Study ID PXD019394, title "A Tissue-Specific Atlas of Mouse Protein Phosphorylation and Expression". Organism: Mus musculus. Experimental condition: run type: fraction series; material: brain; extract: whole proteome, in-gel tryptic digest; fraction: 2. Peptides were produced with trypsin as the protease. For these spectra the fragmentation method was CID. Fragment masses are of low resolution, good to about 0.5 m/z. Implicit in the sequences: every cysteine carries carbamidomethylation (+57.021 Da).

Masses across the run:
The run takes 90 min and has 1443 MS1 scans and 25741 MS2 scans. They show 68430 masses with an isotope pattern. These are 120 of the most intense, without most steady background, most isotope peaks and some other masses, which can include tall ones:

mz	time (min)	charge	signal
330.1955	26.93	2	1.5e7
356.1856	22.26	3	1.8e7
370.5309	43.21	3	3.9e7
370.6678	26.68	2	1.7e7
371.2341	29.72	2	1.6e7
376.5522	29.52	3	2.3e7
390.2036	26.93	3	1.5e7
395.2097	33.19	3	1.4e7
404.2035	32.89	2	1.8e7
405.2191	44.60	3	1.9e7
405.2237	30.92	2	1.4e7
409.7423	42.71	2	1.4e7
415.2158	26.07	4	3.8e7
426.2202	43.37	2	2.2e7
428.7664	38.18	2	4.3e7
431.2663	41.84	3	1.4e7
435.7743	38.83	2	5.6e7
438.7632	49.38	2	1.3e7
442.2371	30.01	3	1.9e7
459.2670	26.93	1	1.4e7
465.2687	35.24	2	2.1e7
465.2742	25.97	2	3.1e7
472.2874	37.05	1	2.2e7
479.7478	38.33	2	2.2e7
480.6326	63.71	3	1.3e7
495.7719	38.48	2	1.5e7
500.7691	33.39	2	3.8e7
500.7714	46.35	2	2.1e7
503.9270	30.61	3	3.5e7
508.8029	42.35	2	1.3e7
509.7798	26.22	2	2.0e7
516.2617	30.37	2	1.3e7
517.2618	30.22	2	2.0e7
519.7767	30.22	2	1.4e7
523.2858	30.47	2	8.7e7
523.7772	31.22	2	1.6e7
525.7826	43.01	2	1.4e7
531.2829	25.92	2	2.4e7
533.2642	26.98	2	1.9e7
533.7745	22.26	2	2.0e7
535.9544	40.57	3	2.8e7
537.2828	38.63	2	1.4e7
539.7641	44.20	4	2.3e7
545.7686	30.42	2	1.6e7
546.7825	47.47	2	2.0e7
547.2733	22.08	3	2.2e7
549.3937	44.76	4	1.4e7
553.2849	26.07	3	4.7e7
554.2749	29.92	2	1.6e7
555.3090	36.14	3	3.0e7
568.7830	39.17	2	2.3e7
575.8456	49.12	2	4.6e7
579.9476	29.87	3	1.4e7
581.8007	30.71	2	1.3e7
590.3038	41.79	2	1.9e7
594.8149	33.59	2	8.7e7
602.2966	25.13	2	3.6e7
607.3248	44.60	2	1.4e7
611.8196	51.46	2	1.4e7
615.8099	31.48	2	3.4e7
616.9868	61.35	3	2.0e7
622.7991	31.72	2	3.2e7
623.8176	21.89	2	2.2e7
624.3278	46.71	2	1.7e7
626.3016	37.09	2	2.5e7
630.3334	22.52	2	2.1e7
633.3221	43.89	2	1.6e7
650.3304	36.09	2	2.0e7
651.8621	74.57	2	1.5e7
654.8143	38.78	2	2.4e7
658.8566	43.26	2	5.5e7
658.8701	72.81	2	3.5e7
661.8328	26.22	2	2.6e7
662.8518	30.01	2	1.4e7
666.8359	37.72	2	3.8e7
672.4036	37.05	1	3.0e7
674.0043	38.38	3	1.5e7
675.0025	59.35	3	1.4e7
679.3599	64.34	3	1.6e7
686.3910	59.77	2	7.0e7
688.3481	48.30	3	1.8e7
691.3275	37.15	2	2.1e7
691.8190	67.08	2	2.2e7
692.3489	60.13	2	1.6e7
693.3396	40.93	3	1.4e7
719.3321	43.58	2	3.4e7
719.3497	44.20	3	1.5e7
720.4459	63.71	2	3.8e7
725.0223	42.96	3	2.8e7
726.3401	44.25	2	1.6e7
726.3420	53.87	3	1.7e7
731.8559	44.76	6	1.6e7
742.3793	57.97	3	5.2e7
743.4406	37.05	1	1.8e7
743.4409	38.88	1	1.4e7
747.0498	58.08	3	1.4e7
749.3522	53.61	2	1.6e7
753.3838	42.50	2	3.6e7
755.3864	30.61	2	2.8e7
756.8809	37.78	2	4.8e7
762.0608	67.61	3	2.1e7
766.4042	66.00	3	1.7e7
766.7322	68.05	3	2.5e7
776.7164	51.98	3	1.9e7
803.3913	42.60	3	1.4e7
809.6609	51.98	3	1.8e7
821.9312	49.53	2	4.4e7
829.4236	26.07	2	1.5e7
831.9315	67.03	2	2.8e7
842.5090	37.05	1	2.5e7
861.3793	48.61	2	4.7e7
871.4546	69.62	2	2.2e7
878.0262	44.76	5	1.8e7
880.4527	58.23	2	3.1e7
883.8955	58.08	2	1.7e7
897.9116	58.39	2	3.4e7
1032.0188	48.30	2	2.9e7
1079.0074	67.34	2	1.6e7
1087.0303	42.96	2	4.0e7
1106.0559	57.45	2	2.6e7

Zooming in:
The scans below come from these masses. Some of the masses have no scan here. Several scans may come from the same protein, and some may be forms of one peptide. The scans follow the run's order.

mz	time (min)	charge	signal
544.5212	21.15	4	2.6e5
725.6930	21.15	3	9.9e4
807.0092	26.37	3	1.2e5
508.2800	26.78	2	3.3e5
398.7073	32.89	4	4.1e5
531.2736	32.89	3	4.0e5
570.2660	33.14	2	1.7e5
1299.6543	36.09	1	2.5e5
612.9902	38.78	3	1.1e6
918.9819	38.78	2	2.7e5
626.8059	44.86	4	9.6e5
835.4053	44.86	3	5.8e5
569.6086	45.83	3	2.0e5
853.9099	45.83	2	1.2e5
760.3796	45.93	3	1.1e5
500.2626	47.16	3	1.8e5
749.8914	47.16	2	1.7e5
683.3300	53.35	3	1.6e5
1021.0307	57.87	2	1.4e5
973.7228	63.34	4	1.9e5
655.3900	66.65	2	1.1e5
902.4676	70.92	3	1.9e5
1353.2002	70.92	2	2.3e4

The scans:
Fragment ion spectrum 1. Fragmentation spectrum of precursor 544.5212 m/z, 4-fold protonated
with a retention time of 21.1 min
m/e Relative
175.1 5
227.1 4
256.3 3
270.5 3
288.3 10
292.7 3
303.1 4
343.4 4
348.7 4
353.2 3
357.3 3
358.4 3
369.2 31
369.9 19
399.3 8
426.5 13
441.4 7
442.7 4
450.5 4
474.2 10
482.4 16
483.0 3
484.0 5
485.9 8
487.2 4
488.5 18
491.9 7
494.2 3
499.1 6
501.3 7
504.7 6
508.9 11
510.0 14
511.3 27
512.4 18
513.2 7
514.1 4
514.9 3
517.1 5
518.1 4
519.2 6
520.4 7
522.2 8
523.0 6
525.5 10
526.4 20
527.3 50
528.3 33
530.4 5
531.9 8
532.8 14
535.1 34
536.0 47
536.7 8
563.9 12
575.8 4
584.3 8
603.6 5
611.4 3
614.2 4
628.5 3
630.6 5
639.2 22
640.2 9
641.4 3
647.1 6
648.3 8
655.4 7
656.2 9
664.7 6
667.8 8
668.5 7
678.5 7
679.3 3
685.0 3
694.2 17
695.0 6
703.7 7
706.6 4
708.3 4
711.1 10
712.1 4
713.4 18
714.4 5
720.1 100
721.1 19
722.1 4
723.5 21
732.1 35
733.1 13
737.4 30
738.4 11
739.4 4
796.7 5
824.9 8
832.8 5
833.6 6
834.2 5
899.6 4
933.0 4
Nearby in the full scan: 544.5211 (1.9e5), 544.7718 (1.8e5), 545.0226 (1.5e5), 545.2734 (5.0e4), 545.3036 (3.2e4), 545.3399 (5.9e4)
Peptide call: RLEQGEGEARPSQPEAQHR
ID confidence: 99%
Ion assignments:
175.1: y1
369.2: y6++
399.3: b3
426.5: y11+++
485.9: b9++
488.5: y13+++
511.3: y4
525.5: y9++
527.3: b4
563.9: b10++
584.3: b5
639.2: y11++
656.2: b12++
711.1: b13-H2O++
713.4: b6
714.4: b6 isotope
720.1: b13++
732.1: y13++
737.4: y6
738.4: y6 isotope
824.9: y15++
899.6: b8

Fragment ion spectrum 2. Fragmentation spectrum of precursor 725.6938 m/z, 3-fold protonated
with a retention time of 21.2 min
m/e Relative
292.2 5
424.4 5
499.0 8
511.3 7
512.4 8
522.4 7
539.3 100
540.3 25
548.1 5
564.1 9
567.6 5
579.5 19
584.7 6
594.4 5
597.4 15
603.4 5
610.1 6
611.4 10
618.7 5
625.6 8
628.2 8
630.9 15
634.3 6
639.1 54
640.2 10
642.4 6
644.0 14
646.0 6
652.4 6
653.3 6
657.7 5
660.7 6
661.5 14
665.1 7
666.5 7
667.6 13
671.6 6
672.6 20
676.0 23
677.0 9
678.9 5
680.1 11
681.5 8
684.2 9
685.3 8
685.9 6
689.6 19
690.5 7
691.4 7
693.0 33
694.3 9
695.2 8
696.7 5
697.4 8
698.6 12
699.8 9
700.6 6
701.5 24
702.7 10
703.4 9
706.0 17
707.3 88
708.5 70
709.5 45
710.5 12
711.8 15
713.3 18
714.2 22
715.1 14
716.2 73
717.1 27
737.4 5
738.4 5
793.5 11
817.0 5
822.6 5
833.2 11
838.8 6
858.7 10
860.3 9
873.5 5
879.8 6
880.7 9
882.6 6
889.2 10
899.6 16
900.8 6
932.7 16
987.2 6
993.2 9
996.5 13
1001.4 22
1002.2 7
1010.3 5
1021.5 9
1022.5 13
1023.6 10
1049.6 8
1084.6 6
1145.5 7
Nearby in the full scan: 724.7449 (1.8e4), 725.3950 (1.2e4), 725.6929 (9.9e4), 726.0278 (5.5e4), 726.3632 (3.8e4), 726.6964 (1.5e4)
The same neutral mass as scan 1, in a different charge state and at about the same time. The peaks in common include that scan's b6, b8, b10++, y4, y6 and y11++.
Peptide call: RLEQGEGEARPSQPEAQHR
ID confidence: 99%
Ion assignments:
511.3: y4
564.1: b10++
639.1: y11++
703.4: y12++
713.3: b6
737.4: y6
833.2: b15++
889.2: y16++
899.6: b8
932.7: b17++
1049.6: y9

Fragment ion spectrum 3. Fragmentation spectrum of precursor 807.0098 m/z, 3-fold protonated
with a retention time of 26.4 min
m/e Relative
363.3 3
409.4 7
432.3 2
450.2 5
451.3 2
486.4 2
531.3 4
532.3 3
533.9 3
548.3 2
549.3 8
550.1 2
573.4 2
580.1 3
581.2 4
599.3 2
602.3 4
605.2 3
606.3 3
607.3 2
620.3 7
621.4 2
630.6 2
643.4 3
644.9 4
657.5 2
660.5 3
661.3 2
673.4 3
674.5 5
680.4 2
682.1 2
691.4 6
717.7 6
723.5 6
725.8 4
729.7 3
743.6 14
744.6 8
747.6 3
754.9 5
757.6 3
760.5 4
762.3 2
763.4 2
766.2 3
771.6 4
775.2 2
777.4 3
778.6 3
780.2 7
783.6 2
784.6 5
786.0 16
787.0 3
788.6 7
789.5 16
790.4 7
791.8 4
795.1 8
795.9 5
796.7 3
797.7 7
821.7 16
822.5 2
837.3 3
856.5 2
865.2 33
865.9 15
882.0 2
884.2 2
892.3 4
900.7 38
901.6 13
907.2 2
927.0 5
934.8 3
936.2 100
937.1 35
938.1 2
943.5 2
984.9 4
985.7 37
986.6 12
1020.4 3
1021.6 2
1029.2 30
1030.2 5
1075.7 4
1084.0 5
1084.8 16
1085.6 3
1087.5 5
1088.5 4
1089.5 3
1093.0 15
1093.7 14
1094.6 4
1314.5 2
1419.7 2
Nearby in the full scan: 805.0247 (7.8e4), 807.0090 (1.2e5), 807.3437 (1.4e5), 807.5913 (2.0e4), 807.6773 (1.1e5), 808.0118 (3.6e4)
Peptide call: SM(ox)QSVAASPEQEAPDSQDCTHK
ID confidence: 99%
Ion assignments:
363.3: b3
450.2: b4
549.3: b5
620.3: b6
621.4: b6 isotope
660.5: y5
691.4: b7
821.7: y14++
865.2: y15++
900.7: y16++
936.2: y17++
985.7: y18++
1029.2: y19++
1087.5: y9
1088.5: y9 isotope
1093.0: y20++

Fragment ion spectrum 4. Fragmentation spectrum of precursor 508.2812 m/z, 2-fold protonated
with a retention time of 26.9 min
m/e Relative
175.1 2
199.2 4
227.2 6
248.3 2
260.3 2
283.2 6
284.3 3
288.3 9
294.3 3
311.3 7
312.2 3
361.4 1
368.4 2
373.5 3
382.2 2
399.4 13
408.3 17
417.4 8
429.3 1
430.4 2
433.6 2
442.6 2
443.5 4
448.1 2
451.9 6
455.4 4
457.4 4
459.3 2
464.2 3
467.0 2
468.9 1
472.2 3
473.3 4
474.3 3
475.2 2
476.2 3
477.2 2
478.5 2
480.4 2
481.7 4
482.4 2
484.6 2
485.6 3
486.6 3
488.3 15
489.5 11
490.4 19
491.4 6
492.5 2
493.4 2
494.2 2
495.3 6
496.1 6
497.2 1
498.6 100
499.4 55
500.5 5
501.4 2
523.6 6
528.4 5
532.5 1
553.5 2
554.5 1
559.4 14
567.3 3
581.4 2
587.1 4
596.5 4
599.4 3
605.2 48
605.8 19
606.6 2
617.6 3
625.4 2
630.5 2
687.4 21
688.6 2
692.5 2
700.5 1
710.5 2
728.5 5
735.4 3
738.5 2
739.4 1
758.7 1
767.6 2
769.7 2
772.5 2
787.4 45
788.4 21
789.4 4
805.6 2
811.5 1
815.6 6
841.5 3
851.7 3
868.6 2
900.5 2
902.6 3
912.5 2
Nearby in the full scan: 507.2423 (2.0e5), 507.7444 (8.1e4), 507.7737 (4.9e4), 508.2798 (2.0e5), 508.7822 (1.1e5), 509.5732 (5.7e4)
Peptide call: LSQQAAELR
ID confidence: 99%
Ion assignments:
175.1: y1
288.3: y2
311.3: b3-H2O
399.4: y3-H2O or y7-H2O++
408.3: y7++
417.4: y3
457.4: b4
488.3: y4
528.4: b5
559.4: y5
599.4: b6
687.4: y6
688.6: y6 isotope
710.5: b7-H2O
728.5: b7
815.6: y7
841.5: b8
902.6: y8

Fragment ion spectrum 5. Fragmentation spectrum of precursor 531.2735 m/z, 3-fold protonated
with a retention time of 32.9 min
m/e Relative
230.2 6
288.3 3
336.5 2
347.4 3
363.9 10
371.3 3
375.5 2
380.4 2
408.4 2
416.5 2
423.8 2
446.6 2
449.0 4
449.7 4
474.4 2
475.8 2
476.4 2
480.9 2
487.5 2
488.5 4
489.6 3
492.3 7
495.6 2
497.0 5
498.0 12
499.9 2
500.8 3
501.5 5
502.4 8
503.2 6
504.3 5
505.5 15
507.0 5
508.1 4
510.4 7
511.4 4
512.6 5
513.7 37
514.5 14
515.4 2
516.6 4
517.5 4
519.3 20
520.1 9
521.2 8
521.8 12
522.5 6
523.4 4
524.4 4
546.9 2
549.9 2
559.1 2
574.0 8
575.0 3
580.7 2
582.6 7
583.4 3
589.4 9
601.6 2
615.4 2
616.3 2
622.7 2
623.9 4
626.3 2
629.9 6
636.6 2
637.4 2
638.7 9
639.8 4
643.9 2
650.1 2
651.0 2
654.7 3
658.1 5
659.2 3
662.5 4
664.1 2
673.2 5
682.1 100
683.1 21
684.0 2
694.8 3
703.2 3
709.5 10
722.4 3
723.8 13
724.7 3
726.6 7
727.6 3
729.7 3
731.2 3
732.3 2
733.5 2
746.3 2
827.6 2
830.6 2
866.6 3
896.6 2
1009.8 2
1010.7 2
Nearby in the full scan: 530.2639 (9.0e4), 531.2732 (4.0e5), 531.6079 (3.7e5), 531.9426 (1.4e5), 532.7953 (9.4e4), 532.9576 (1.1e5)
Peptide call: TQSEHLAVHLEAEK
ID confidence: 99%
Ion assignments:
230.2: b2
347.4: y3
363.9: y6++
498.0: y13+++
505.5: y9++
574.0: y10++
583.4: b5
589.4: y5
638.7: y11++
682.1: y12++
709.5: y6-NH3
723.8: b13++
866.6: b8

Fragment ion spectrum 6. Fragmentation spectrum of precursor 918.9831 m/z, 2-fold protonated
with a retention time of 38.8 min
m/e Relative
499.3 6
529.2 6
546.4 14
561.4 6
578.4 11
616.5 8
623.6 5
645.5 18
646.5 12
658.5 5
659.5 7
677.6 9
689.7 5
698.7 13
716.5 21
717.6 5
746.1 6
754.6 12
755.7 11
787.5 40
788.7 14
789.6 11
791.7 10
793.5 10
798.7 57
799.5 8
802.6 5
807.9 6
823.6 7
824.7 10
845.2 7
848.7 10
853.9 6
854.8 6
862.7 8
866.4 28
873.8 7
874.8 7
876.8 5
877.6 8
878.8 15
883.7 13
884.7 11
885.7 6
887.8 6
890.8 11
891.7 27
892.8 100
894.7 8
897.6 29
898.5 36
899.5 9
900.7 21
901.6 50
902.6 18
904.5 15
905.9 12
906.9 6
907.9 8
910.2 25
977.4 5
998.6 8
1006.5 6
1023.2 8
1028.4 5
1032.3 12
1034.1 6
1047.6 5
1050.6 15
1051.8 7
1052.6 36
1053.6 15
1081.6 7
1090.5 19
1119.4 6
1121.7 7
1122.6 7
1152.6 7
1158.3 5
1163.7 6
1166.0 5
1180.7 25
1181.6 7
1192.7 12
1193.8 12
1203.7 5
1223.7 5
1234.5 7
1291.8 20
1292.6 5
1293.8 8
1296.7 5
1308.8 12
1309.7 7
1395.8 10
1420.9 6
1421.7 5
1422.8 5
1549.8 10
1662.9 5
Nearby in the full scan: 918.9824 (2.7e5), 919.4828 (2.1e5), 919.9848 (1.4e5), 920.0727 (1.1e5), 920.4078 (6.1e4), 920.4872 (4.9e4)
Peptide call: LQSLSQQHQAAVEELR
ID confidence: 99%
Ion assignments:
546.4: y4
645.5: y5
698.7: y12++
716.5: y6
717.6: y6 isotope
787.5: y7
788.7: y7 isotope
798.7: y14++
862.7: y15++
897.6: y8-H2O
898.5: y8-NH3
899.5: y8-NH3 isotope
904.5: b8-H2O
910.2: precursor-H2O++
1050.6: b9
1051.8: b9 isotope
1052.6: y9
1053.6: y9 isotope
1121.7: b10
1163.7: y10-NH3
1180.7: y10
1181.6: y10 isotope
1192.7: b11
1291.8: b12
1292.6: b12 isotope
1308.8: y11
1309.7: y11 isotope
1395.8: y12
1420.9: b13
1421.7: b13 isotope
1549.8: b14
1662.9: b15

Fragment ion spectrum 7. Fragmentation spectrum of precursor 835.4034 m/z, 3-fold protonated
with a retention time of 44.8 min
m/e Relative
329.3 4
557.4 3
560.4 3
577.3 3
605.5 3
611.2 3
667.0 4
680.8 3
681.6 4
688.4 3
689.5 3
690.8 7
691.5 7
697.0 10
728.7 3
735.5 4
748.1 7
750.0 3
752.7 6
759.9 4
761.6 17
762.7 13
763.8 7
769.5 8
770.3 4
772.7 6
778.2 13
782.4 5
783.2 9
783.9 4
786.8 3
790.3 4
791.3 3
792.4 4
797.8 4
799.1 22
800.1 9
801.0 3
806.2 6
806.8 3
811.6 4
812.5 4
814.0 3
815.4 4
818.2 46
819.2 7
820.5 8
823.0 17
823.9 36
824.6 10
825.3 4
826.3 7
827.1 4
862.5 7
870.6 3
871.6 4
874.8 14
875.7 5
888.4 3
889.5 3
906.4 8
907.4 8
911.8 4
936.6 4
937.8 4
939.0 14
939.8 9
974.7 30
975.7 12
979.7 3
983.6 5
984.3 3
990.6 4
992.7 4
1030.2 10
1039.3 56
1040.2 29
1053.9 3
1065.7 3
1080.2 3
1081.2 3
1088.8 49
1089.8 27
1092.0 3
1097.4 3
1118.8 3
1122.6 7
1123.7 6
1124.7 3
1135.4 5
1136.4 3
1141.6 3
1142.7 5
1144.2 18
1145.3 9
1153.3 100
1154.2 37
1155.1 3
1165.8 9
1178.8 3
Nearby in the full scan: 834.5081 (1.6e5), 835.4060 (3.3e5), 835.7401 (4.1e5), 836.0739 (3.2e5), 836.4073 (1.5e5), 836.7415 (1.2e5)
Peptide call: AQEVEAELLESHQEETQQLHR
ID confidence: 99%
Ion assignments:
329.3: b3
697.0: y11++
761.6: y12++
782.4: y6
818.2: y13++
870.6: b8
874.8: y14++
939.0: y15++
974.7: y16++
983.6: b9
1030.2: y17-H2O++
1039.3: y17++
1088.8: y18++
1144.2: y19-H2O++
1153.3: y19++
1165.8: b20++

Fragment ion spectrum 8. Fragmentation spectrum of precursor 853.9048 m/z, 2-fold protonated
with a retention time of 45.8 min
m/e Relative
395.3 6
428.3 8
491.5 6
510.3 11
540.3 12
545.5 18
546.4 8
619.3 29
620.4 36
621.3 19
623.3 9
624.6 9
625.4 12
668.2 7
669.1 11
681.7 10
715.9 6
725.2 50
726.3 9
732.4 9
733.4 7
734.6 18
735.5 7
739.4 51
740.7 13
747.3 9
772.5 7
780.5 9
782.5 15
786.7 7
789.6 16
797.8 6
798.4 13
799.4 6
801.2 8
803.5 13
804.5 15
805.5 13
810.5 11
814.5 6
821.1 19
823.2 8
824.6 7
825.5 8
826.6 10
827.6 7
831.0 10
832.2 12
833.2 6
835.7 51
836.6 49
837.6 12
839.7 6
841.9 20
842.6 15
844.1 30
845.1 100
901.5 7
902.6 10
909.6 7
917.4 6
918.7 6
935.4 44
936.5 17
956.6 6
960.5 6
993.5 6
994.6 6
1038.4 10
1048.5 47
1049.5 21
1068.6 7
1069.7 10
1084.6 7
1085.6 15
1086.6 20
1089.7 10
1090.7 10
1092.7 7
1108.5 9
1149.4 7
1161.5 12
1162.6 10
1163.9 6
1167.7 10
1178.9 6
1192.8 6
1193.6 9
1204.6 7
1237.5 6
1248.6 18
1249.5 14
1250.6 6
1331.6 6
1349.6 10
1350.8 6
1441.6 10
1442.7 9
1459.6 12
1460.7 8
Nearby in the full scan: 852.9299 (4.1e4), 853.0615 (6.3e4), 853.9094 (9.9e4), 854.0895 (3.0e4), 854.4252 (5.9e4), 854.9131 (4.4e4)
Peptide call: EESISILHEEYETK
ID confidence: 90%
Ion assignments:
540.3: y4
669.1: y5
725.2: y12++
772.5: b7
789.6: y13++
798.4: y6
799.4: y6 isotope
845.1: precursor-H2O++
909.6: b8
917.4: y7-H2O
935.4: y7
936.5: y7 isotope
1038.4: b9
1048.5: y8
1049.5: y8 isotope
1149.4: b10-H2O
1161.5: y9
1162.6: y9 isotope
1167.7: b10
1248.6: y10
1249.5: y10 isotope
1441.6: b12-H2O
1442.7: b12-H2O isotope
1459.6: b12
1460.7: b12 isotope

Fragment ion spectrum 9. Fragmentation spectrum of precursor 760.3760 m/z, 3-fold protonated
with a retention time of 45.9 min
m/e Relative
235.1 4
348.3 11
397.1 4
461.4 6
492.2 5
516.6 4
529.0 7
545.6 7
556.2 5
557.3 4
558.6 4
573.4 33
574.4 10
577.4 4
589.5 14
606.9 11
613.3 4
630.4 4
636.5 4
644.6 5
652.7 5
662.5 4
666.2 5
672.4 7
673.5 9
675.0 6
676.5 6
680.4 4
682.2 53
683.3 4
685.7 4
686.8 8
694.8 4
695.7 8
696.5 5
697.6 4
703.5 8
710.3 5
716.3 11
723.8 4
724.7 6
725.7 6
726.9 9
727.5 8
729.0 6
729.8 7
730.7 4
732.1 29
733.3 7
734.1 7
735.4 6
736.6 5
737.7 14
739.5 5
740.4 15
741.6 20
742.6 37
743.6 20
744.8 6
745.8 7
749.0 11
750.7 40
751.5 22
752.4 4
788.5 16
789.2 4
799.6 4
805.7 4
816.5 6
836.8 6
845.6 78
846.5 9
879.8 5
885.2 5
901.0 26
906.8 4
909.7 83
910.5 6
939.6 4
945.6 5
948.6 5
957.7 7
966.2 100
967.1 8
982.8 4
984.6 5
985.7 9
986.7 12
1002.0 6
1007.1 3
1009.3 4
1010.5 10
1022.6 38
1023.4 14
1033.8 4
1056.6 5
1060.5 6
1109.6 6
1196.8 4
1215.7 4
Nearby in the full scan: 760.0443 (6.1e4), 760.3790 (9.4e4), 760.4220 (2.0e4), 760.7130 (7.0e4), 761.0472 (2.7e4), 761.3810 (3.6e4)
Peptide call: AYLLQNLNEEGSTEKPSQEK via the M+1 peak
ID confidence: 85%
Ion assignments:
235.1: b2
348.3: b3
461.4: b4
589.5: b5
606.9: y16+++
675.0: y12++
682.2: y18+++
703.5: b6
732.1: y13++
788.5: y14++ or a7
816.5: b7
845.6: y7 or y15++
909.7: y16++
966.2: y17++
1022.6: y18++
1033.8: y9

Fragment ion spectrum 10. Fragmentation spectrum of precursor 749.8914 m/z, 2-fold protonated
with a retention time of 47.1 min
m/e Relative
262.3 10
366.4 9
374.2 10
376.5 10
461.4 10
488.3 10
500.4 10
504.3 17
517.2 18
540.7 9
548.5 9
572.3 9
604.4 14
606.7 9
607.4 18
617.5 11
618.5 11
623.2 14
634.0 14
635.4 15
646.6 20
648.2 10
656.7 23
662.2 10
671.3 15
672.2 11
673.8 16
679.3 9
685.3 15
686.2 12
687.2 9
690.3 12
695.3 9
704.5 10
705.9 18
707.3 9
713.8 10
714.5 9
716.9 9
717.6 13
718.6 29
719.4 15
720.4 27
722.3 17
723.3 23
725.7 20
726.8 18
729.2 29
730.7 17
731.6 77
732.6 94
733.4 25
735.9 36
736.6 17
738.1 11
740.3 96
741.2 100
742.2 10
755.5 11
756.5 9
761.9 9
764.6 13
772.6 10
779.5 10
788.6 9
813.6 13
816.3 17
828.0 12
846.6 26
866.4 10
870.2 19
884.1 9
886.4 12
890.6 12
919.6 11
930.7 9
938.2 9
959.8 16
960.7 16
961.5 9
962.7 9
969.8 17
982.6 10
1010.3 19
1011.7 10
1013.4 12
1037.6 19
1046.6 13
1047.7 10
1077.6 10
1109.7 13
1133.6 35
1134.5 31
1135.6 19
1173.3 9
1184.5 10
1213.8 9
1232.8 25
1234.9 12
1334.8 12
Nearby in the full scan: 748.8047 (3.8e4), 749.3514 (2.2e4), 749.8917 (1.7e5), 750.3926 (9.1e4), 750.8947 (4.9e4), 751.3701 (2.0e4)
Peptide call: EHVSSLEAELGTVK
ID confidence: 99%
Ion assignments:
366.4: b3
635.4: b6-H2O
646.6: y6
717.6: y7
741.2: precursor-H2O++
846.6: y8
959.8: y9
982.6: b9
1046.6: y10
1047.7: y10 isotope
1077.6: b10-H2O
1133.6: y11
1134.5: y11 isotope
1232.8: y12
1334.8: b13-H2O

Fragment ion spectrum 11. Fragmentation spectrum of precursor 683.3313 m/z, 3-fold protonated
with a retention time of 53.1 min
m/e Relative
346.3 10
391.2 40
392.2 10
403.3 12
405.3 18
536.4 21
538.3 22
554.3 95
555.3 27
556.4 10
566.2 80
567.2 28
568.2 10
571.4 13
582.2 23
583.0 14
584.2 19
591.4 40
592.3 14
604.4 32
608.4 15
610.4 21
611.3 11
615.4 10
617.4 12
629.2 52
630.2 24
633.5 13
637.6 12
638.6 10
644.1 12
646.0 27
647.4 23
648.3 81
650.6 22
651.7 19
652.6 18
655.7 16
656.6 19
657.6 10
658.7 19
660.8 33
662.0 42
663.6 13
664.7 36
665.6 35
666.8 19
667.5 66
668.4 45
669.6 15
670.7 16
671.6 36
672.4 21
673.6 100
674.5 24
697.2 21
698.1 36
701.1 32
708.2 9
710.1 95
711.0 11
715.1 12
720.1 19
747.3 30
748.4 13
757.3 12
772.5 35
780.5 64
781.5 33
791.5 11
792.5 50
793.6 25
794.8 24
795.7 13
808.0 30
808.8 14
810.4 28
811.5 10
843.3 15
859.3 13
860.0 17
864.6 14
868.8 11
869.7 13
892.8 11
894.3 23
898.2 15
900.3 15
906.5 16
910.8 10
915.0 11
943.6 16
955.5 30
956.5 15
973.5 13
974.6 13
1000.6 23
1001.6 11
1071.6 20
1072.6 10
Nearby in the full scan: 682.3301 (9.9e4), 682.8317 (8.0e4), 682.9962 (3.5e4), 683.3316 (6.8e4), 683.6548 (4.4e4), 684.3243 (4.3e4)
Peptide call: TEVEGLQQQQDSLWTER via the M+1 peak
ID confidence: 75%
Ion assignments:
405.3: y3
571.4: b10++
591.4: y4
592.3: y4 isotope
629.2: b6 or b11++
646.0: y10++
710.1: y11++
791.5: y6
906.5: y7
973.5: y16++

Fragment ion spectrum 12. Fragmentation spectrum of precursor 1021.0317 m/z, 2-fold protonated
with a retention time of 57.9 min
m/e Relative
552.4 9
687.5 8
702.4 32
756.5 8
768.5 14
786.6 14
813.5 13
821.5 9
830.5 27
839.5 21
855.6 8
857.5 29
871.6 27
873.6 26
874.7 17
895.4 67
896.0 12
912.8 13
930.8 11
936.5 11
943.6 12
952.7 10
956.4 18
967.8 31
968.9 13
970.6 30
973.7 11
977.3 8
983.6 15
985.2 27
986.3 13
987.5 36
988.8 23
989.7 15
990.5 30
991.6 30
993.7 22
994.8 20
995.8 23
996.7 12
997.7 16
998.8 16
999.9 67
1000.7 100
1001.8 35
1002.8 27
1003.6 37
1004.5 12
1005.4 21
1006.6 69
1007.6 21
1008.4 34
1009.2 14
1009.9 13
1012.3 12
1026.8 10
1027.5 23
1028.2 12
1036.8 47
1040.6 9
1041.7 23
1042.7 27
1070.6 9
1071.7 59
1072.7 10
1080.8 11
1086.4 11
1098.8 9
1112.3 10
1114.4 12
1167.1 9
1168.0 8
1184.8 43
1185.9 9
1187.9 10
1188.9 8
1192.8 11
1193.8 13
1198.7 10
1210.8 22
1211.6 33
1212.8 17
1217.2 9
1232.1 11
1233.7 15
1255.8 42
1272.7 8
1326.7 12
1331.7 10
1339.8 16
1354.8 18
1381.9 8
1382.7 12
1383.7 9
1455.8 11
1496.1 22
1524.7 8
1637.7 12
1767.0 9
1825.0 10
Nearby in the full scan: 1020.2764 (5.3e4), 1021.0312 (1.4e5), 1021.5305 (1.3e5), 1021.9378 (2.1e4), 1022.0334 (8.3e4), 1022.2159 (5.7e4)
Peptide call: EAVSGQDVALAGLQGQLEQK
ID confidence: 99%
Ion assignments:
702.4: y6
786.6: b8
830.5: y7
839.5: b9-H2O
857.5: b9
871.6: y17++
943.6: y8
970.6: b10
983.6: y9-NH3
1000.7: y9
1001.8: y9 isotope
1012.3: precursor-H2O++
1041.7: b11
1071.7: y10
1072.7: y10 isotope
1184.8: y11
1185.9: y11 isotope
1211.6: b13
1212.8: b13 isotope
1255.8: y12
1339.8: b14
1354.8: y13
1767.0: b18

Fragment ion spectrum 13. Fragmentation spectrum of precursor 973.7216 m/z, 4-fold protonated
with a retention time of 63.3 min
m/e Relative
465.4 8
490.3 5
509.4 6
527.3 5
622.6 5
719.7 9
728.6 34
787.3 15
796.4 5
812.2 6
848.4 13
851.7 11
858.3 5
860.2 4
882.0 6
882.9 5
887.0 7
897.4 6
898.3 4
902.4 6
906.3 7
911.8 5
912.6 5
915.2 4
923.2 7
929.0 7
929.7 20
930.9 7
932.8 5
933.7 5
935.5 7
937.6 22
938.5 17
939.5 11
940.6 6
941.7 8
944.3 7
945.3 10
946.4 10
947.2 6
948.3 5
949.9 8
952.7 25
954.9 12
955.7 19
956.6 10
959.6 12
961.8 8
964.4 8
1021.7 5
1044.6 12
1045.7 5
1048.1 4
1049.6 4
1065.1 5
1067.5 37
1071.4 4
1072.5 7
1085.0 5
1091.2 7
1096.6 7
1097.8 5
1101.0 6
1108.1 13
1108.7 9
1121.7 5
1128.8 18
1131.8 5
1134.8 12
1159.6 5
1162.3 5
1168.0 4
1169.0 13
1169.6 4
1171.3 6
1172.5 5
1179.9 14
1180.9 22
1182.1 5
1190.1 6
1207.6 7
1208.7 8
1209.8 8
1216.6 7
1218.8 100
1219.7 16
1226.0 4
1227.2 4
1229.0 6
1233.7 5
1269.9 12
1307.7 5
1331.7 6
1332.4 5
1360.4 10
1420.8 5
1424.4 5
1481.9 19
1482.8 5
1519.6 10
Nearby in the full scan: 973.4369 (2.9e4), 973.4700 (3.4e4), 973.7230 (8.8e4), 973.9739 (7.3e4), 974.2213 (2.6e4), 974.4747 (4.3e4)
Peptide call: VTVEDENDHTPTFGNTHLSLEVPEGQDPQTLTTLR via the M+1 peak
ID confidence: 85%
Ion assignments:
465.4: y8++
490.3: y4
728.6: y13++
787.3: b7
902.4: b8
929.7: y8
930.9: y8 isotope
949.9: b26+++
1044.6: y9
1045.7: y9 isotope
1048.1: b19++
1067.5: y19++
1134.8: b31+++
1169.0: b21++
1218.8: b22++
1331.7: b24++
1360.4: b25++
1481.9: b27++

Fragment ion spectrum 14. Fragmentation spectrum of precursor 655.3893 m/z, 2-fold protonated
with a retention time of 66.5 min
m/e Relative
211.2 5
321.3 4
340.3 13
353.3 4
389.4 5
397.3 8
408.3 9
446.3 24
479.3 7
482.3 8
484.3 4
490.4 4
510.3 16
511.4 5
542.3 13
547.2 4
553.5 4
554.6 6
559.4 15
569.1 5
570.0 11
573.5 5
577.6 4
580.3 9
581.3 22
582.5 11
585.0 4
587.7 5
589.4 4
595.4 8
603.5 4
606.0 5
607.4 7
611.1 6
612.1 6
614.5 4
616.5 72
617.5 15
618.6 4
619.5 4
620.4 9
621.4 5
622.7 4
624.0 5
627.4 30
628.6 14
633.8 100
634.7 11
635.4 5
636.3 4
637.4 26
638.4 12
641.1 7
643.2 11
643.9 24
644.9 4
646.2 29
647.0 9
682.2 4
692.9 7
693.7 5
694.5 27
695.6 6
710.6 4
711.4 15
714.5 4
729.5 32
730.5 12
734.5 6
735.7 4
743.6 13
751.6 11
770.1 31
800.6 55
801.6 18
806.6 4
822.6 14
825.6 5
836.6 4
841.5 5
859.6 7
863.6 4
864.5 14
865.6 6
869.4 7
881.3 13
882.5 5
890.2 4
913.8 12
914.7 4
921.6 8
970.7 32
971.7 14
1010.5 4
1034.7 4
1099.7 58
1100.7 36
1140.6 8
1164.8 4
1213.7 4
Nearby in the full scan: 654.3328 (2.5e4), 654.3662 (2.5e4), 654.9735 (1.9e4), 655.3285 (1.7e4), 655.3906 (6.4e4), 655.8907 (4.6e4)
Peptide call: PIEGLALGLGLEK
ID confidence: 99%
Ion assignments:
211.2: b2
340.3: b3
389.4: y3
397.3: b4
446.3: y4
482.3: a5
510.3: b5
511.4: b5 isotope
559.4: y5
581.3: b6
582.5: b6 isotope
616.5: y6
617.5: y6 isotope
694.5: b7
695.6: b7 isotope
729.5: y7
730.5: y7 isotope
751.6: b8
800.6: y8
801.6: y8 isotope
836.6: a9
864.5: b9
865.6: b9 isotope
913.8: y9
914.7: y9 isotope
921.6: b10
970.7: y10
971.7: y10 isotope
1034.7: b11
1099.7: y11
1100.7: y11 isotope

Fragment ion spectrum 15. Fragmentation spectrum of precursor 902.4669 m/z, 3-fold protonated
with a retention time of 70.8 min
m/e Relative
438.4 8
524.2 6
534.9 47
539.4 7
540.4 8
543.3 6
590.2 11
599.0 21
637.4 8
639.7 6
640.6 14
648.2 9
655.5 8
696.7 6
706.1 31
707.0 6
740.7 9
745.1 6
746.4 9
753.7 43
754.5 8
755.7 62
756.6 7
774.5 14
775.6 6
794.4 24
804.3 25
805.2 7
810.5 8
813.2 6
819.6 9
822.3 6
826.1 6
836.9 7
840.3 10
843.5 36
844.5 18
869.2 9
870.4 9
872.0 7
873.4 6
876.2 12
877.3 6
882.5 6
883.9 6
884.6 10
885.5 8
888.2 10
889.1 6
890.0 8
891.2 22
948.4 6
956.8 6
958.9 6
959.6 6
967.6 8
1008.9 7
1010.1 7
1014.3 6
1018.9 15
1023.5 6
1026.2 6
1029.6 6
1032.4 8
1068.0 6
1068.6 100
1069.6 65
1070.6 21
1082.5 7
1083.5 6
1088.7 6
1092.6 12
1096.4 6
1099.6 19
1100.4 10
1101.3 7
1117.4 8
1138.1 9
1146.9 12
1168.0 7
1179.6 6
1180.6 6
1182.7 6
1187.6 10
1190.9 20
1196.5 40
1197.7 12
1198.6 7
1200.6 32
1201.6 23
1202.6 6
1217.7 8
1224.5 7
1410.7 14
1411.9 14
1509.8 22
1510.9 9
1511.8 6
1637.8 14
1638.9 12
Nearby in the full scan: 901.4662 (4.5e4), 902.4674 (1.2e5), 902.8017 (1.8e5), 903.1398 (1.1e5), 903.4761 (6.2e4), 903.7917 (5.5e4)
Peptide call: GSGLVGALDEAETPLVQPQPELEVEK
ID confidence: 90%
Ion assignments:
534.9: y9++
599.0: y10++
637.4: b8-H2O
640.6: b14-H2O++
655.5: b8
706.1: b15++
746.4: y6
753.7: y13++
755.7: b16++
804.3: y14++
810.5: b17-H2O++
819.6: b17++
843.5: y7
844.5: y7 isotope
1026.2: y18++
1068.6: y9
1069.6: y9 isotope
1092.6: b22-H2O++
1099.6: b12
1100.4: b12 isotope
1146.9: y21++
1179.6: y10-NH3
1182.7: b13-H2O
1196.5: y10 or y22++
1200.6: b13
1201.6: b13 isotope
1410.7: b15
1411.9: b15 isotope
1509.8: b16
1510.9: b16 isotope
1637.8: b17
1638.9: b17 isotope

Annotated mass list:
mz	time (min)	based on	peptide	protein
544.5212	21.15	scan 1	RLEQGEGEARPSQPEAQHR	Golga4
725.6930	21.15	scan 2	RLEQGEGEARPSQPEAQHR	Golga4
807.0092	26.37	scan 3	SM(ox)QSVAASPEQEAPDSQDCTHK	Golga4
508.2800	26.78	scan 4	LSQQAAELR	Golga4
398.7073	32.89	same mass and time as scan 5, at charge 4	TQSEHLAVHLEAEK	Golga4
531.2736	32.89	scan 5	TQSEHLAVHLEAEK	Golga4
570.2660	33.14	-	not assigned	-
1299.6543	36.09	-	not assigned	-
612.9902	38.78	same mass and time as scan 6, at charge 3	LQSLSQQHQAAVEELR	Golga4
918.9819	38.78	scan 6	LQSLSQQHQAAVEELR	Golga4
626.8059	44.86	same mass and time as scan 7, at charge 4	AQEVEAELLESHQEETQQLHR	Golga4
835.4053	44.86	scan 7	AQEVEAELLESHQEETQQLHR	Golga4
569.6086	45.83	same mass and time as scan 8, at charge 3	EESISILHEEYETK	Golga4
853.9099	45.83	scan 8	EESISILHEEYETK	Golga4
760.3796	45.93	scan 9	AYLLQNLNEEGSTEKPSQEK via the M+1 peak	Ubr4
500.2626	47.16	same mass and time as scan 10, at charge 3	EHVSSLEAELGTVK	Golga4
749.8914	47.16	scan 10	EHVSSLEAELGTVK	Golga4
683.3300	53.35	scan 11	TEVEGLQQQQDSLWTER via the M+1 peak (uncertain)	Golga4, if the peptide is right
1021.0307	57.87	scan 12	EAVSGQDVALAGLQGQLEQK	Golga4
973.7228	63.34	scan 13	VTVEDENDHTPTFGNTHLSLEVPEGQDPQTLTTLR via the M+1 peak	Dchs1
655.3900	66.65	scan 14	PIEGLALGLGLEK	Cacna1e
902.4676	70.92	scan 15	GSGLVGALDEAETPLVQPQPELEVEK	a variant or close relative of Cacna1e
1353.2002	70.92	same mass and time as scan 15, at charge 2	GSGLVGALDEAETPLVQPQPELEVEK	a variant or close relative of Cacna1e

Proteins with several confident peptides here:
- Scans 1, 2, 3, 4, 5, 6, 7, 8, 10 and 12: 9 peptides of Golgin subfamily A member 4 (Golga4, Q91VW5). These scans cover residues 605-618, 651-666, 951-964, 1066-1074, 1114-1133, 1607-1620, 1726-1747, 1769-1787 and 2034-2054 of its 2238 residues. Scan 11 may belong here too.
- Scans 14 and 15: 2 peptides of Voltage-dependent R-type calcium channel subunit alpha-1E (Cacna1e, Q61290) or of its close relatives.